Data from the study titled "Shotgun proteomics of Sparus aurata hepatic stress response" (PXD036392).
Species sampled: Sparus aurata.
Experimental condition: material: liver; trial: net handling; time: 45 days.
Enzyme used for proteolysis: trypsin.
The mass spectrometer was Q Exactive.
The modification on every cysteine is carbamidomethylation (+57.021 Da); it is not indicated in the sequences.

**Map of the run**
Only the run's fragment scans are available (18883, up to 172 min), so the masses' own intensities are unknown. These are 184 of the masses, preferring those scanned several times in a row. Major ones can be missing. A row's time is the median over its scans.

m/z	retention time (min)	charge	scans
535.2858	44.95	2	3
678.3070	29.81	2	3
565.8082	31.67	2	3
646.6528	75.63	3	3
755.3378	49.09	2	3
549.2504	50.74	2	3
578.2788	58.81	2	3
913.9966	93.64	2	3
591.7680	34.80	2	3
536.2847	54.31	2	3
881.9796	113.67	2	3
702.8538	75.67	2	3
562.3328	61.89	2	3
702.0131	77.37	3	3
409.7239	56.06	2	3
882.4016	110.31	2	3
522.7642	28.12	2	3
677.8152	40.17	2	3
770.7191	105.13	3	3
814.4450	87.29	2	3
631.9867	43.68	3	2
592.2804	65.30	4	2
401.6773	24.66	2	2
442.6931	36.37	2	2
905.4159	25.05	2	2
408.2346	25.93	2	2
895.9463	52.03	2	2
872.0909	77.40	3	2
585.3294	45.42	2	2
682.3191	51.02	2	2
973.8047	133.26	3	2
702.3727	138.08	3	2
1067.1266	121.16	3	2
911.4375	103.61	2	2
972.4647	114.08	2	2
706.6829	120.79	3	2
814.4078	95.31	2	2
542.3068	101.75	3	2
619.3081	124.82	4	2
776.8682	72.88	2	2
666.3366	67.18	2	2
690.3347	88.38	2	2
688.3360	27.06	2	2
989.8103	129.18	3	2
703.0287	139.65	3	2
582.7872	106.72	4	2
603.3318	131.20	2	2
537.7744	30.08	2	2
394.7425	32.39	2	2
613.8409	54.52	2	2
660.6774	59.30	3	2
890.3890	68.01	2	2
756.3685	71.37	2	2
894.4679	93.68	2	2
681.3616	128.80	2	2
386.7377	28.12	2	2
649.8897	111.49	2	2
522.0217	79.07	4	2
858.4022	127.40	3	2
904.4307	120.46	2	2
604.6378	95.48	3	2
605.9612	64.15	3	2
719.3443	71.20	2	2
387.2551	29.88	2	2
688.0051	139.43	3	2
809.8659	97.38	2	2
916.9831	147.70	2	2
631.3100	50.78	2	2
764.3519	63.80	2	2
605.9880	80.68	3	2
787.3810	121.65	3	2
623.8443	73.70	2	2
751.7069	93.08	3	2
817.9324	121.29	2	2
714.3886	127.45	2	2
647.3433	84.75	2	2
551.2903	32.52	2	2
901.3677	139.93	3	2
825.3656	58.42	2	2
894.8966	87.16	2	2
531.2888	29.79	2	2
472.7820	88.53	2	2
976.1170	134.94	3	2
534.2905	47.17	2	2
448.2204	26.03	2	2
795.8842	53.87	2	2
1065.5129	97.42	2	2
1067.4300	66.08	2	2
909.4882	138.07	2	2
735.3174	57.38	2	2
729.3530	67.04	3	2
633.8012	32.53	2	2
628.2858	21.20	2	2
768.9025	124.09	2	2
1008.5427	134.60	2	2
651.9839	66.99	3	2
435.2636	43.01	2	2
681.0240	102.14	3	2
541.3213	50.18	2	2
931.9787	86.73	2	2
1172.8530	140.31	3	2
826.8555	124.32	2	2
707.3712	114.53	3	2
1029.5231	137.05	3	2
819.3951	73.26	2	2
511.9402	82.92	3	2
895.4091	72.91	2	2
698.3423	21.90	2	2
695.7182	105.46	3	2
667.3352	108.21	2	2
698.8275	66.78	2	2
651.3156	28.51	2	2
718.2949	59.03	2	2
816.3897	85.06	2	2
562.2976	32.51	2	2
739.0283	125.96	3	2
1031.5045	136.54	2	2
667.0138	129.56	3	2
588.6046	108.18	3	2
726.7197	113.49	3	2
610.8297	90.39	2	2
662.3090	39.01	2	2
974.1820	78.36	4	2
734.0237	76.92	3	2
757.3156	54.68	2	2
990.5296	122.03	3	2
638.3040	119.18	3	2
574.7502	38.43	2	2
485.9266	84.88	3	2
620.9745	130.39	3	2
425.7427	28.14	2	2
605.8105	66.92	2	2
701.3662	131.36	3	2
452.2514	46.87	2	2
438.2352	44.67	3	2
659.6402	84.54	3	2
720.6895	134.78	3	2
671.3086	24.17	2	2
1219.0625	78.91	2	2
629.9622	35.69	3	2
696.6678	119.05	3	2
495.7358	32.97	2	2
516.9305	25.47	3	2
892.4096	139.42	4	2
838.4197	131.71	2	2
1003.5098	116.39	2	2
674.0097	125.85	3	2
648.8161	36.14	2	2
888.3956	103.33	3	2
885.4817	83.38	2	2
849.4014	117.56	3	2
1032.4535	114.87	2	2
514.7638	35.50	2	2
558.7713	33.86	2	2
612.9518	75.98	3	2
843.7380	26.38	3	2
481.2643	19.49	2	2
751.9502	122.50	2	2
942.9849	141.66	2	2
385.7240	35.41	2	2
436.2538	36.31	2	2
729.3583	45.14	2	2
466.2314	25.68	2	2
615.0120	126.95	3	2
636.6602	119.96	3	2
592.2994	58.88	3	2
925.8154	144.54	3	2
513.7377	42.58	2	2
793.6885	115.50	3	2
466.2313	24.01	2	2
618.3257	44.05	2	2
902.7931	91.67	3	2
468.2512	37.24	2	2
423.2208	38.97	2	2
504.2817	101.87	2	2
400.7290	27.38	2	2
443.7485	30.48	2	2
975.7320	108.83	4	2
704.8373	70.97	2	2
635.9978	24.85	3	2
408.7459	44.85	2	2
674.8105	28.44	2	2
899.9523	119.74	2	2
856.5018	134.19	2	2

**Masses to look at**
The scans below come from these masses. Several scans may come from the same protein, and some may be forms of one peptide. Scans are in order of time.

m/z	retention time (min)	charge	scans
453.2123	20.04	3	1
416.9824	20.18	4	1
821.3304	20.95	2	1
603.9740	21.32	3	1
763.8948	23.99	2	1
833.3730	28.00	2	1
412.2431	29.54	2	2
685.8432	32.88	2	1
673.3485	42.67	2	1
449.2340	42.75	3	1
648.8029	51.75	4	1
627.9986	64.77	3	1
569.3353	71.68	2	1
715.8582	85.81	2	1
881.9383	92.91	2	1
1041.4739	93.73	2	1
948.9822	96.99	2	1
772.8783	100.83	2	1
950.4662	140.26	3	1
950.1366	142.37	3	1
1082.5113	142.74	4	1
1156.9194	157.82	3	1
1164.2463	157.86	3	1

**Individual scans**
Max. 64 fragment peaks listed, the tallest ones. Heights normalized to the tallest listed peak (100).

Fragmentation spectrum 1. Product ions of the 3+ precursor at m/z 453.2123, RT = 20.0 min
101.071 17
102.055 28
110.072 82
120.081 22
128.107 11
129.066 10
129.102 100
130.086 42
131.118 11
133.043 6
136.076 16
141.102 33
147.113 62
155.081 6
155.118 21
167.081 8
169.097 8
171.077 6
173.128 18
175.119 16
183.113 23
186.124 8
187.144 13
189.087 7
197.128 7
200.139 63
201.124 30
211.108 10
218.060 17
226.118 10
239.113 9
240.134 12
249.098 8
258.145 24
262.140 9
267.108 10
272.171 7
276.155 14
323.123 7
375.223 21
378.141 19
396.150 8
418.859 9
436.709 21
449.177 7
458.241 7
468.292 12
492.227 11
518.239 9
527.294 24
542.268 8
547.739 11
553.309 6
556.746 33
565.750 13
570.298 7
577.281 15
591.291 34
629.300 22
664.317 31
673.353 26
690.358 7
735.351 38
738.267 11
Peptide call: NIEEHASSDVEK - 0.99
Peak identities: y1 = 147.113 | y2 = 276.155 | y3 = 375.223 | y5 = 577.281 | y6 = 664.317 | y7 = 735.351 | y8++ = 436.709 | y10++ = 565.750 | y1-H2O = 129.102 | y1-NH3 = 130.086 | y2-H2O = 258.145 | y9-H2O++ = 492.227 | y10-H2O++ = 556.746 | b2-NH3 = 211.108 | a2 = 200.139 | internal EEH-H2O = 378.141 | internal EEH = 396.150 | E immonium = 102.055 | H immonium = 110.072

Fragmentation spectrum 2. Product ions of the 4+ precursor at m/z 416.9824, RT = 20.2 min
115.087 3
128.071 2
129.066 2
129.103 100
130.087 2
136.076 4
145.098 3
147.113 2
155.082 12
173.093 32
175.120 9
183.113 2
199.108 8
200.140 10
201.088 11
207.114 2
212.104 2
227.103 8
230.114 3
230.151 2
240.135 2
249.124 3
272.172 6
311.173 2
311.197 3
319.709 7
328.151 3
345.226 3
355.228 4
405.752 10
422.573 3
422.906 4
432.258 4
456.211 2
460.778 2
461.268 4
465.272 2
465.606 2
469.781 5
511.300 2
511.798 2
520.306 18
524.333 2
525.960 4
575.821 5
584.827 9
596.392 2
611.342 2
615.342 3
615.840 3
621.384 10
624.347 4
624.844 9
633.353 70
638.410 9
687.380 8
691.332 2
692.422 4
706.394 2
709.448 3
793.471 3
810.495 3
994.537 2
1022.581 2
Peptide call: AEAKPETQTAPLRPR - 0.99
Peak identities: y1 = 175.120 | y2 = 272.172 | y5 = 638.410 | y5++ = 319.709 | y6 = 709.448 | y6++ = 355.228 | y7 = 810.495 | y7++ = 405.752 | y8++ = 469.781 | y9++ = 520.306 | y10++ = 584.827 | y11++ = 633.353 | y11+++ = 422.573 | y12+++ = 465.272 | b2 = 201.088 | y4-NH3 = 524.333 | y5-NH3 = 621.384 | y5-NH3++ = 311.197 | y6-NH3 = 692.422 | y7-NH3 = 793.471 | y8-H2O++ = 460.778 | y8-NH3++ = 461.268 | y9-NH3 = 1022.581 | y9-H2O++ = 511.300 | y10-H2O++ = 575.821 | y11-H2O++ = 624.347 | y11-NH3++ = 624.844 | b5-H2O++ = 240.135 | a2 = 173.093 | internal PE-CO = 199.108 | internal AK = 200.140 | internal TQ-H2O = 212.104 | internal PE = 227.103 | internal TQ = 230.114 | internal PET = 328.151 | internal PETQ = 456.211 | y11+++ isotope = 422.906 | y12+++ isotope = 465.606 | y9-H2O++ isotope = 511.798

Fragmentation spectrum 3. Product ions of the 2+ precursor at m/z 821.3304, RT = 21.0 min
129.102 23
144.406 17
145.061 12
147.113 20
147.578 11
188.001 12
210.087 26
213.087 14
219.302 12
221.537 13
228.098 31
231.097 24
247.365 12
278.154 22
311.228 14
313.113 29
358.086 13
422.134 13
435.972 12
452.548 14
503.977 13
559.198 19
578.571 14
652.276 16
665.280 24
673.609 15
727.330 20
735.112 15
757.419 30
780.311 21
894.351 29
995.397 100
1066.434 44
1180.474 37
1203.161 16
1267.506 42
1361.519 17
Peptide call: GSTESNATNDEEEMK - 0.99
Peak identities: y1 = 147.113 | y2 = 278.154 | y5 = 665.280 | y6 = 780.311 | y7 = 894.351 | y8 = 995.397 | y9 = 1066.434 | y10 = 1180.474 | y11 = 1267.506 | b2 = 145.061 | y1-H2O = 129.102 | b3-H2O = 228.098 | b6-NH3 = 559.198 | internal TE-H2O = 213.087 | internal TE = 231.097

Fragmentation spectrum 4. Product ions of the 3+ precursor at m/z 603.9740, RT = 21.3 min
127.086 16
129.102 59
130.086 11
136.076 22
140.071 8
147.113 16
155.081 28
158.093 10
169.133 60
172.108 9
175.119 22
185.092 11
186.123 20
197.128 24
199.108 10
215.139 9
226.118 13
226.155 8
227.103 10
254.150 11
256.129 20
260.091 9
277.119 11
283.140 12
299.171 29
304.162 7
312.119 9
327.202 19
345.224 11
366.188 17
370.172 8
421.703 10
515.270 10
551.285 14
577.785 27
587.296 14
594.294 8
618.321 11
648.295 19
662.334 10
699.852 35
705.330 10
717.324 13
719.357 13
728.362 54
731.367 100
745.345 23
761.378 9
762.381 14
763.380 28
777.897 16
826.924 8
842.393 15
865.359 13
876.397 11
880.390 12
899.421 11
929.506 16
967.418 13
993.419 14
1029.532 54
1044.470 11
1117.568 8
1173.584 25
Peptide call: TGPVGPQGSP[Oxidation]GKP[Oxidation]GSEGLR - 0.75
Peak identities: y1 = 175.119 | y3 = 345.224 | y6 = 618.321 | y7 = 731.367 | y7++ = 366.188 | y10 = 1029.532 | y10++ = 515.270 | y12 = 1173.584 | y12++ = 587.296 | y14++ = 699.852 | y15++ = 728.362 | y16++ = 777.897 | y17+++ = 551.285 | b3 = 256.129 | y1-NH3 = 158.093 | y15-H2O++ = 719.357 | b9-H2O = 763.380 | internal GPV = 254.150 | internal GPQ = 283.140 | internal P[Oxidation]GK = 299.171 | internal PQGS = 370.172

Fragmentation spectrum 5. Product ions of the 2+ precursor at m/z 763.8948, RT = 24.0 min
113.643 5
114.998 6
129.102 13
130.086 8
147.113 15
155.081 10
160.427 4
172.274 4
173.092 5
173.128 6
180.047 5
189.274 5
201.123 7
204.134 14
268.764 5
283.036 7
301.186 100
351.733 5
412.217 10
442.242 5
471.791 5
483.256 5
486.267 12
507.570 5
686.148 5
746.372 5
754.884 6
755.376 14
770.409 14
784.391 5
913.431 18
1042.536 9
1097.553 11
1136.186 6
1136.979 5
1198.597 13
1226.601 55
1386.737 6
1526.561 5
Peptide call: RVTEPSNEIAEPGK - 0.99
Peak identities: y1 = 147.113 | y2 = 204.134 | y3 = 301.186 | b4 = 486.267 | b7 = 784.391 | b8 = 913.431 | b10 = 1097.553 | b11 = 1226.601 | y1-H2O = 129.102 | y1-NH3 = 130.086 | y4-H2O = 412.217 | y5-H2O = 483.256 | a11 = 1198.597 | p-H2O++ = 754.884 | p-NH3++ = 755.376 | internal PG = 155.081 | internal VT-CO = 173.128 | internal VT = 201.123

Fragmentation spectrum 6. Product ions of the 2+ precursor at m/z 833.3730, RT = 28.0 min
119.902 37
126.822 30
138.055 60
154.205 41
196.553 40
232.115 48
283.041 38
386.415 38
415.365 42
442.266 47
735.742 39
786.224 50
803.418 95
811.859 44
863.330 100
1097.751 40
Peptide call: TRDCNTDGLVGAACR - 0.60
Peak identities: y8 = 803.418 | b7 = 863.330

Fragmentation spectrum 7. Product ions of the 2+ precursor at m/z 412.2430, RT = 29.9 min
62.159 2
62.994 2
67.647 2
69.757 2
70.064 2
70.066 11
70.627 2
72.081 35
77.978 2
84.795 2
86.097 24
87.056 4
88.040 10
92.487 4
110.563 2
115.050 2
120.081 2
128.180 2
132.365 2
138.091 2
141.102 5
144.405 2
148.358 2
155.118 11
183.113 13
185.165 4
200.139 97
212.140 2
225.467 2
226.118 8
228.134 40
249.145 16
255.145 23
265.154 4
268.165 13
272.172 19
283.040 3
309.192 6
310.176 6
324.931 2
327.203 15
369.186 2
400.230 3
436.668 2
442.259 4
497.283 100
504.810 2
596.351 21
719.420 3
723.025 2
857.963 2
Peptide call: unidentified

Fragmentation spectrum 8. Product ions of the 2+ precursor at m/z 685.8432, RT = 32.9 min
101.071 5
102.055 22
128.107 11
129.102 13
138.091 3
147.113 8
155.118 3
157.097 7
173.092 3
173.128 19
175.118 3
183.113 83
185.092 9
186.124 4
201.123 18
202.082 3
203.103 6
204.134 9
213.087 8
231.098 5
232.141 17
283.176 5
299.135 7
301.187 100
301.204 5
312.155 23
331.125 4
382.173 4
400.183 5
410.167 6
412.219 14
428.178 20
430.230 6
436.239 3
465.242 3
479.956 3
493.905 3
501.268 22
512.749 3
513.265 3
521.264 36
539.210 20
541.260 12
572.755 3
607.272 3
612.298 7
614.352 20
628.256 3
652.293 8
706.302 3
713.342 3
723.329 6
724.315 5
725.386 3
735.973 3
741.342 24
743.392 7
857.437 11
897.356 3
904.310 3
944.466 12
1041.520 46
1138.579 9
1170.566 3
Relative to scan 5, this peptide measures about 156.10 Da lighter. The peaks in common include scan 5's y1, y2 and y3.
Peptide call: VTEPSNEIAEPGK - 0.99
Peak identities: y1 = 147.113 | y2 = 204.134 | y3 = 301.187 | y4 = 430.230 | y5 = 501.268 | y6 = 614.352 | y7 = 743.392 | y8 = 857.437 | y9 = 944.466 | y10 = 1041.520 | y10++ = 521.264 | y11 = 1170.566 | b2 = 201.123 | y1-H2O = 129.102 | y2-H2O = 186.124 | y3-H2O = 283.176 | y4-H2O = 412.219 | y7-H2O = 725.386 | y10-NH3++ = 512.749 | b2-H2O = 183.113 | b3-H2O = 312.155 | a2 = 173.128 | internal PS-CO = 157.097 | internal PS = 185.092 | internal SN = 202.082 | internal TE-CO = 203.103 | internal TE-H2O = 213.087 | internal TE = 231.098 | internal PSN = 299.135 | internal SNE = 331.125 | internal EPSN = 428.178 | internal PSNEI = 541.260 | internal PSNEIA = 612.298 | E immonium = 102.055

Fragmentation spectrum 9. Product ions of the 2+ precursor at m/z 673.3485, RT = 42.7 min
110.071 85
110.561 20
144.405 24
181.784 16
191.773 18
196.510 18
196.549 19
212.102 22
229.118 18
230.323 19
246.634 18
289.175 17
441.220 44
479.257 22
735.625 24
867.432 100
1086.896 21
Peptide call: DLLHPTIDHER - 0.90
Peak identities: y3 = 441.220 | y7 = 867.432 | b2 = 229.118 | b4 = 479.257 | H immonium = 110.071

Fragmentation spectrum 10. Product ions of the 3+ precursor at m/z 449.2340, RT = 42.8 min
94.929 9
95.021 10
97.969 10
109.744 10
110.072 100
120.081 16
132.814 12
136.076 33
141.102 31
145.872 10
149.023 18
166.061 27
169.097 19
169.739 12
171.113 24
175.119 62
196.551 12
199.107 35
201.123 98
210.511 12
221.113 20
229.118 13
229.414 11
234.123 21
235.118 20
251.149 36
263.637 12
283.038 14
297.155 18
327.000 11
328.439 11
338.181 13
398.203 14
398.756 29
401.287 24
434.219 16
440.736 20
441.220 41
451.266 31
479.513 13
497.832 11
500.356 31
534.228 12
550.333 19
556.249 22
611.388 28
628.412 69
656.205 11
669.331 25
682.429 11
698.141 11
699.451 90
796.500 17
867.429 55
The same neutral mass as scan 9, in a different charge state and at about the same time. The peaks in common include that scan's b2, y3 and y7.
Peptide call: DLLHPTIDHER - 0.99
Peak identities: y1 = 175.119 | y3 = 441.220 | y3++ = 221.113 | y4 = 556.249 | y5 = 669.331 | y7 = 867.429 | y7++ = 434.219 | b2 = 229.118 | a2 = 201.123 | H immonium = 110.072
Probably mixed in: TPAQVLIR (2+, m/z 449.28): b2 = 199.107 | b4 = 398.203 | y3 = 401.287 | y4 = 500.356 | y5 = 628.412 | y6 = 699.451 | y7 = 796.500

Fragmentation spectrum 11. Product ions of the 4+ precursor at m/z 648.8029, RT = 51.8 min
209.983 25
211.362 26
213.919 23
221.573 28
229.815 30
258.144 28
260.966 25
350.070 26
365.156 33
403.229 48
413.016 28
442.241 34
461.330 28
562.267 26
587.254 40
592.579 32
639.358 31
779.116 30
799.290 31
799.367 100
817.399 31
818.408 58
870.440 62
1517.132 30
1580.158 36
Peptide call: TSRPENNVIYNCNEDFHVGQAK - 0.60
Peak identities: y4 = 403.229 | y6 = 639.358 | b4 = 442.241 | b7 = 799.367

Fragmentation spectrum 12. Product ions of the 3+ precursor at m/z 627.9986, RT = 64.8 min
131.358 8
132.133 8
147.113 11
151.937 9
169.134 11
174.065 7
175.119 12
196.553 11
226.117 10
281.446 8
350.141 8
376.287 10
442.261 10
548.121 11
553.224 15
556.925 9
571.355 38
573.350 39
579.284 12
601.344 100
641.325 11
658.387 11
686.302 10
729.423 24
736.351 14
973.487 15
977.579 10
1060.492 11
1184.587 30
Peptide call: RIYPAPPNEDASPVSLR - 0.90
Peak identities: y1 = 175.119 | y5 = 571.355 | y6 = 658.387 | y7 = 729.423 | y9 = 973.487 | y11 = 1184.587 | y12++ = 641.325 | b5 = 601.344 | a5 = 573.350 | internal PPNED = 553.224

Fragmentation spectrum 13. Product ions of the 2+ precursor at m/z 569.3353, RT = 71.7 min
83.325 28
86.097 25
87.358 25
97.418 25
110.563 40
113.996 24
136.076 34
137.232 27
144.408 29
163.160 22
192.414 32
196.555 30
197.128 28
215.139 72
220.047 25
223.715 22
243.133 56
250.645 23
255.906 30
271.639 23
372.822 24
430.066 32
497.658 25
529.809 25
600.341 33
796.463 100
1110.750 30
Peptide call: EIVPVSIPQR - 0.90
Peak identities: y5 = 600.341 | y7 = 796.463 | b2 = 243.133 | a2 = 215.139 | L/I immonium = 86.097

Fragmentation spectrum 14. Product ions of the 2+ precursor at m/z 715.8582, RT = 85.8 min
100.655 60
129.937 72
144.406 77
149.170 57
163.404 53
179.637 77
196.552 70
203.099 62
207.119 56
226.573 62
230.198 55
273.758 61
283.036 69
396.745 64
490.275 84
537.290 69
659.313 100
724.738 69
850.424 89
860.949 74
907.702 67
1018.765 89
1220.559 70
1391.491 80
Peptide call: LPTGPDSCIPAFR - 0.90
Peak identities: y4 = 490.275 | y7 = 850.424 | y11 = 1220.559 | y12++ = 659.313

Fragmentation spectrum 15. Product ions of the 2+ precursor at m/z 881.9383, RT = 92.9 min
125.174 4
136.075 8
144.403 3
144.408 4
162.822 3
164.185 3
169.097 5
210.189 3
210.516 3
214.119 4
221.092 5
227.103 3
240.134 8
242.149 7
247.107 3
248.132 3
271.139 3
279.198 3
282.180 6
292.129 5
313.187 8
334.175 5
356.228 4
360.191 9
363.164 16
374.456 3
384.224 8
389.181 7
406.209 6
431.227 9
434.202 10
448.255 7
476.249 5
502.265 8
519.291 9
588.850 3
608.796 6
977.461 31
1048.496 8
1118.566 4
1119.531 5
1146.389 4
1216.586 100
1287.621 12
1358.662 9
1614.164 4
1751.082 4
Peptide call: YGIAAAPAAPQMFGNAGR - 0.90
Peak identities: y9 = 977.461 | y10 = 1048.496 | y11 = 1119.531 | y12 = 1216.586 | y12++ = 608.796 | y13 = 1287.621 | y14 = 1358.662 | b2 = 221.092 | b3 = 334.175 | b5 = 476.249 | a5 = 448.255 | internal AP = 169.097 | internal AAA = 214.119 | internal AAP = 240.134 | internal GIA = 242.149 | internal GIAA = 313.187 | Y immonium = 136.075

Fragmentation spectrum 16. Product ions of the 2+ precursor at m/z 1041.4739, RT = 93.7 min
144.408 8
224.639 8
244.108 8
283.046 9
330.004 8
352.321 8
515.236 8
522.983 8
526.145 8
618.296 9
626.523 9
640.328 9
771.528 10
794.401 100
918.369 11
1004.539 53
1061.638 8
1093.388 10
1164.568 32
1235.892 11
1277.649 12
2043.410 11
Peptide call: GWGTNCELCPLPGTTQYK - 0.90
Peak identities: y5 = 640.328 | y7 = 794.401 | y9 = 1004.539 | y10 = 1164.568 | y11 = 1277.649 | b2 = 244.108 | b8 = 918.369

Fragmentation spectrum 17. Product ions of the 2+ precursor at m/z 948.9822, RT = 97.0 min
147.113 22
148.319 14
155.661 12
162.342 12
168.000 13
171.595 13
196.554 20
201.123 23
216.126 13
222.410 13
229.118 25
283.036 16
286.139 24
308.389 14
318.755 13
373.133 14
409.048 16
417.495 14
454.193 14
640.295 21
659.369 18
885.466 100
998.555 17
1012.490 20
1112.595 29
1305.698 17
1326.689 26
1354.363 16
Peptide call: VEGADVDVNLPEANIDVK - 0.90
Peak identities: y1 = 147.113 | y6 = 659.369 | y8 = 885.466 | y9 = 998.555 | y10 = 1112.595 | y12 = 1326.689 | b2 = 229.118 | b3 = 286.139 | b10 = 1012.490 | b5-H2O = 454.193 | a2 = 201.123 | internal EGAD = 373.133 | internal PEANID = 640.295

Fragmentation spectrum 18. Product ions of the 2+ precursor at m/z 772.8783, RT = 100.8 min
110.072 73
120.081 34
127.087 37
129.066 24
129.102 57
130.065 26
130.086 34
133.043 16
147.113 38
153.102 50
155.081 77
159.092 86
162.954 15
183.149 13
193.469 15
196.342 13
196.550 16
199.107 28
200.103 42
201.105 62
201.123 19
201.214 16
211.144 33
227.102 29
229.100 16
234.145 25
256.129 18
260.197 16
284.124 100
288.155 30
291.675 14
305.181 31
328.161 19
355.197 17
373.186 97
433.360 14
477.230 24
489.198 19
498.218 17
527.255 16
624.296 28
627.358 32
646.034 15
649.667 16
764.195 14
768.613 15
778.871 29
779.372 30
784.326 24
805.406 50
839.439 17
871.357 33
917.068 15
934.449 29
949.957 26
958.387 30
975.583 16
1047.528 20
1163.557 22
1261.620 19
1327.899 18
Peptide call: GPEVDIEGPEFDIK - 0.99
Peak identities: y1 = 147.113 | y2 = 260.197 | y7 = 805.406 | y8 = 934.449 | y9 = 1047.528 | y11 = 1261.620 | b2 = 155.081 | b3 = 284.124 | b5 = 498.218 | y1-H2O = 129.102 | y1-NH3 = 130.086 | a2 = 127.087 | a3 = 256.129 | internal PEFD = 489.198 | F immonium = 120.081
Probably mixed in: LPMPNLRDELHHSGWNACSSCFGDASK (4+, m/z 772.35): b2 = 211.144 | y2 = 234.145 | y3 = 305.181 | y5 = 477.230 | y6 = 624.296 | y7 = 784.326 | y8 = 871.357 | y9 = 958.387

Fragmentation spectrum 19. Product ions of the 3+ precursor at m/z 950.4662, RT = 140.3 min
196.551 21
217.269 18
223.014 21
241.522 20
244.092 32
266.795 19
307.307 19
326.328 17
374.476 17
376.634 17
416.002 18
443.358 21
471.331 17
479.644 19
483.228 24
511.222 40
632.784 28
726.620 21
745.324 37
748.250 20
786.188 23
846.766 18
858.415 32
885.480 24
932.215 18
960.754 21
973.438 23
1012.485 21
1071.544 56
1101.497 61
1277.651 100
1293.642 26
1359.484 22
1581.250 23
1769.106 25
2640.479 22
Peptide call: RAEMAN[Deamidated]AIDQYVSNTIGEGPDLAVWK - 0.80
Peak identities: y8 = 885.480 | y10 = 1071.544 | b7 = 745.324 | b8 = 858.415 | b9 = 973.438 | b10 = 1101.497 | b11++ = 632.784 | internal GEG = 244.092

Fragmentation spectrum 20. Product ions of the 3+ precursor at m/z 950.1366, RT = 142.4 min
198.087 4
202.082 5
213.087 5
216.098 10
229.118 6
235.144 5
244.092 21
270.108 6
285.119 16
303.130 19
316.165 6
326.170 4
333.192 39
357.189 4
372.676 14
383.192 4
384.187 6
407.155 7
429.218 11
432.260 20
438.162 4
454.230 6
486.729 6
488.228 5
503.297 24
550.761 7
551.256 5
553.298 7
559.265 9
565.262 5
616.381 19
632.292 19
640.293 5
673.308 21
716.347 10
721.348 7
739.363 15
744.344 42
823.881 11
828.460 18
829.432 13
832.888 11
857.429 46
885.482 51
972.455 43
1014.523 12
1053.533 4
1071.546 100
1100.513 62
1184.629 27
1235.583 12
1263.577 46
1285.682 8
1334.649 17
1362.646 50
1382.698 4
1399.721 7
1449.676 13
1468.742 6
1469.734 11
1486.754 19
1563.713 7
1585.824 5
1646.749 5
Peptide call: RAEMANAIDQYVSNTIGEGPDLAVWK - 0.99
Peak identities: y2 = 333.192 | y3 = 432.260 | y4 = 503.297 | y5 = 616.381 | y7 = 828.460 | y8 = 885.482 | y9 = 1014.523 | y10 = 1071.546 | y11 = 1184.629 | y12 = 1285.682 | y13 = 1399.721 | y14 = 1486.754 | y15 = 1585.824 | b3 = 357.189 | b4 = 488.228 | b5 = 559.265 | b6 = 673.308 | b7 = 744.344 | b7++ = 372.676 | b8 = 857.429 | b8++ = 429.218 | b9 = 972.455 | b9++ = 486.729 | b10 = 1100.513 | b10++ = 550.761 | b11 = 1263.577 | b11++ = 632.292 | b12 = 1362.646 | b13 = 1449.676 | b14 = 1563.713 | b15++ = 832.888 | y2-NH3 = 316.165 | y10-H2O = 1053.533 | y13-NH3 = 1382.698 | y14-H2O = 1468.742 | y14-NH3 = 1469.734 | b15-H2O = 1646.749 | b15-H2O++ = 823.881 | a7 = 716.347 | a8 = 829.432 | a11 = 1235.583 | a12 = 1334.649 | internal NT-H2O = 198.087 | internal SN = 202.082 | internal PD = 213.087 | internal NT = 216.098 | internal ID = 229.118 | internal DQ = 244.092 | internal GPD = 270.108 | internal SNT-H2O = 285.119 | internal SNT = 303.130 | internal PDL = 326.170 | internal GPDL = 383.192 | internal DQY = 407.155

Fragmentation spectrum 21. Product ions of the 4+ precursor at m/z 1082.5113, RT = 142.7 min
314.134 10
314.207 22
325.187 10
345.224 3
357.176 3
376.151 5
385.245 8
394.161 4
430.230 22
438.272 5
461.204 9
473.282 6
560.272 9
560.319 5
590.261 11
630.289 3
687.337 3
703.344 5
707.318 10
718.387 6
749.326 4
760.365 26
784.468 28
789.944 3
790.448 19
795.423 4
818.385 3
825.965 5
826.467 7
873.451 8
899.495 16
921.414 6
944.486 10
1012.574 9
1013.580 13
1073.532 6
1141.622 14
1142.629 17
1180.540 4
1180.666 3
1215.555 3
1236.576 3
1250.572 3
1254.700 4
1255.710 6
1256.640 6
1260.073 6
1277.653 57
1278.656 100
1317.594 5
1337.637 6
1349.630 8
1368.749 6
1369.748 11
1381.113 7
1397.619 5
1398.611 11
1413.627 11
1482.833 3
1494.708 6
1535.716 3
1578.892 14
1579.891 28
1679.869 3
Peptide call: CFEAAGLKPGDVDVVELHDCFSANELITYEALGLCPEGK at M+3 - 0.75 or CFEAAGLKPGDVDVVELHDCFSAN[Deamidated]ELITYEALGLCPEGK at M+2 - 0.15
Peak identities (top candidate): y4 = 430.230 | y5 = 590.261 | y6 = 703.344 | y7 = 760.365 | y8 = 873.451 | y9 = 944.486 | y10 = 1073.532 | y12 = 1337.637 | b7 = 749.326 | b21++ = 1180.540 | b25++ = 1381.113 | b23-H2O++ = 1250.572 | b28-H2O++ = 1535.716

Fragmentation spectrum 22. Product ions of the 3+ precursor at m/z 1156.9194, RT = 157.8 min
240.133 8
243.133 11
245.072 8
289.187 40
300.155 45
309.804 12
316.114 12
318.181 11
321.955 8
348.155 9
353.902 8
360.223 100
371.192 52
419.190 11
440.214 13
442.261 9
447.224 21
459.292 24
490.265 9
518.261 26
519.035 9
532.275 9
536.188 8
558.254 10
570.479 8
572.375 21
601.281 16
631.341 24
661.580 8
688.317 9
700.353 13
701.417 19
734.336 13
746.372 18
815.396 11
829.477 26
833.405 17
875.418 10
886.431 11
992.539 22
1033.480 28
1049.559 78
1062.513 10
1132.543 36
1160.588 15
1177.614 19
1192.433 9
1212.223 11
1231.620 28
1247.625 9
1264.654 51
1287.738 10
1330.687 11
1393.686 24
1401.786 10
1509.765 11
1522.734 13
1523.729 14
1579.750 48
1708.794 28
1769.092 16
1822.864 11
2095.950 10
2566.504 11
Peptide call: AVEAFIDSAEVVVIGFLEGEESQGYQELVAAAK - 0.99
Peak identities: y3 = 289.187 | y4 = 360.223 | y5 = 459.292 | y6 = 572.375 | y7 = 701.417 | y8 = 829.477 | y9 = 992.539 | y10 = 1049.559 | y11 = 1177.614 | y12 = 1264.654 | y13 = 1393.686 | y14 = 1522.734 | y15 = 1579.750 | y16 = 1708.794 | b3 = 300.155 | b4 = 371.192 | b5 = 518.261 | b6 = 631.341 | b7 = 746.372 | b8 = 833.405 | b10 = 1033.480 | b11 = 1132.543 | b12 = 1231.620 | b13 = 1330.687 | y5-NH3 = 442.261 | y11-NH3 = 1160.588 | y12-NH3 = 1247.625 | b8-H2O = 815.396 | b9-H2O = 886.431 | a5 = 490.265 | internal LE = 243.133 | internal EGE = 316.114 | internal IGF = 318.181 | internal EAF = 348.155 | internal VEAF = 447.224 | y14 isotope = 1523.729

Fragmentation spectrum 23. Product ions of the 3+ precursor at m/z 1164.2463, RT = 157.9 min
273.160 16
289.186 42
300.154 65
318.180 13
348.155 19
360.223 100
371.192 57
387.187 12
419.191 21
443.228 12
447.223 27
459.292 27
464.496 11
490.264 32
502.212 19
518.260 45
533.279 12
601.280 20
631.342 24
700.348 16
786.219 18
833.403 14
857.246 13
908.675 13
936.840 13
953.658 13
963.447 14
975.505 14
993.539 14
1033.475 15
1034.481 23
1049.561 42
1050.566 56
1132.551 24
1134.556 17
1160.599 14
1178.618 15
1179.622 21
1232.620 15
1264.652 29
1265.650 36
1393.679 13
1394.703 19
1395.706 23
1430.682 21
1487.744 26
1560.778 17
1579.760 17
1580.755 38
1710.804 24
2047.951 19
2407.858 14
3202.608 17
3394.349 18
Peptide call: AVEAFIDSAEVVVIGFLEGEESQGYQELVAAAK + a sodium ion in place of a proton (+21.982 Da) (site open) - 0.40
Peak identities: y3 = 289.186 | y4 = 360.223 | y5 = 459.292 | y10 = 1049.561 | y12 = 1264.652 | y15 = 1579.760 | y19 = 2047.951 | y27++ = 1430.682 | y29++ = 1560.778 | b3 = 300.154 | b4 = 371.192 | b5 = 518.260 | b6 = 631.342 | b8 = 833.403 | b10 = 1033.475 | b11 = 1132.551 | y9-NH3 = 975.505 | y11-NH3 = 1160.599 | a5 = 490.264 | internal IGF = 318.180 | internal EAF = 348.155 | internal IDSA = 387.187 | internal VEAF = 447.223 | y12 isotope = 1265.650

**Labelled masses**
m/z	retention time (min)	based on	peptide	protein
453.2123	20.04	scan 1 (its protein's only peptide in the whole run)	NIEEHASSDVEK	RAB8A (rests on one peptide)
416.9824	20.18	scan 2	AEAKPETQTAPLRPR	G3BP2
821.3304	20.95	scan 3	GSTESNATNDEEEMK	camk2g
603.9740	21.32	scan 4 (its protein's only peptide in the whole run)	TGPVGPQGSP[Oxidation]GKP[Oxidation]GSEGLR (uncertain)	COL5A1, if the peptide is right (rests on one peptide)
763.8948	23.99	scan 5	RVTEPSNEIAEPGK	tgm2l
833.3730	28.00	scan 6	TRDCNTDGLVGAACR (uncertain)	Complement component C9 (A0A671XHX8), if the peptide is right
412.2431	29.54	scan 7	unknown	-
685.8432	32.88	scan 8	VTEPSNEIAEPGK	tgm2l
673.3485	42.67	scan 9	DLLHPTIDHER	rps27l
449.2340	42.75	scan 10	DLLHPTIDHER	rps27l
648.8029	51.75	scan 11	TSRPENNVIYNCNEDFHVGQAK (uncertain)	TKT, if the peptide is right
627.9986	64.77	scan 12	RIYPAPPNEDASPVSLR	TKT
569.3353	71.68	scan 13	EIVPVSIPQR	ACAT1
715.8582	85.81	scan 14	LPTGPDSCIPAFR	mpx
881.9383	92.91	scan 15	YGIAAAPAAPQMFGNAGR	SCP2
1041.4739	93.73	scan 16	GWGTNCELCPLPGTTQYK	FBN1
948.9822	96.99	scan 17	VEGADVDVNLPEANIDVK	AHNAK
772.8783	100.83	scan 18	GPEVDIEGPEFDIK	AHNAK
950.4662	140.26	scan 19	RAEMAN[Deamidated]AIDQYVSNTIGEGPDLAVWK (uncertain)	ATIC, if the peptide is right
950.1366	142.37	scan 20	RAEMANAIDQYVSNTIGEGPDLAVWK	ATIC
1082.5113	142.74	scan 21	CFEAAGLKPGDVDVVELHDCFSANELITYEALGLCPEGK at M+3 (uncertain)	SCP2
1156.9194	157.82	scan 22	AVEAFIDSAEVVVIGFLEGEESQGYQELVAAAK	erp27
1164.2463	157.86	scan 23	AVEAFIDSAEVVVIGFLEGEESQGYQELVAAAK with a sodium ion in place of a proton (+21.982 Da) (unlocalised) (only a guess)	erp27, if the peptide is right

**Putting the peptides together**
- Scans 5 and 8: 2 peptides of protein-glutamine gamma-glutamyltransferase (tgm2l, A0A671VEC6). These scans cover residues 525-538 of its 760 residues.
- Scans 15 and 21: 2 peptides of Sterol carrier protein 2 (SCP2, A0A671V0N2). These scans cover residues 171-188 and 308-346 of its 565 residues.
- Scans 17 and 18: 2 peptides of AHNAK nucleoprotein (AHNAK, A0A671VWS5). These scans cover residues 997-1014 and 3954-3967 of its 6582 residues.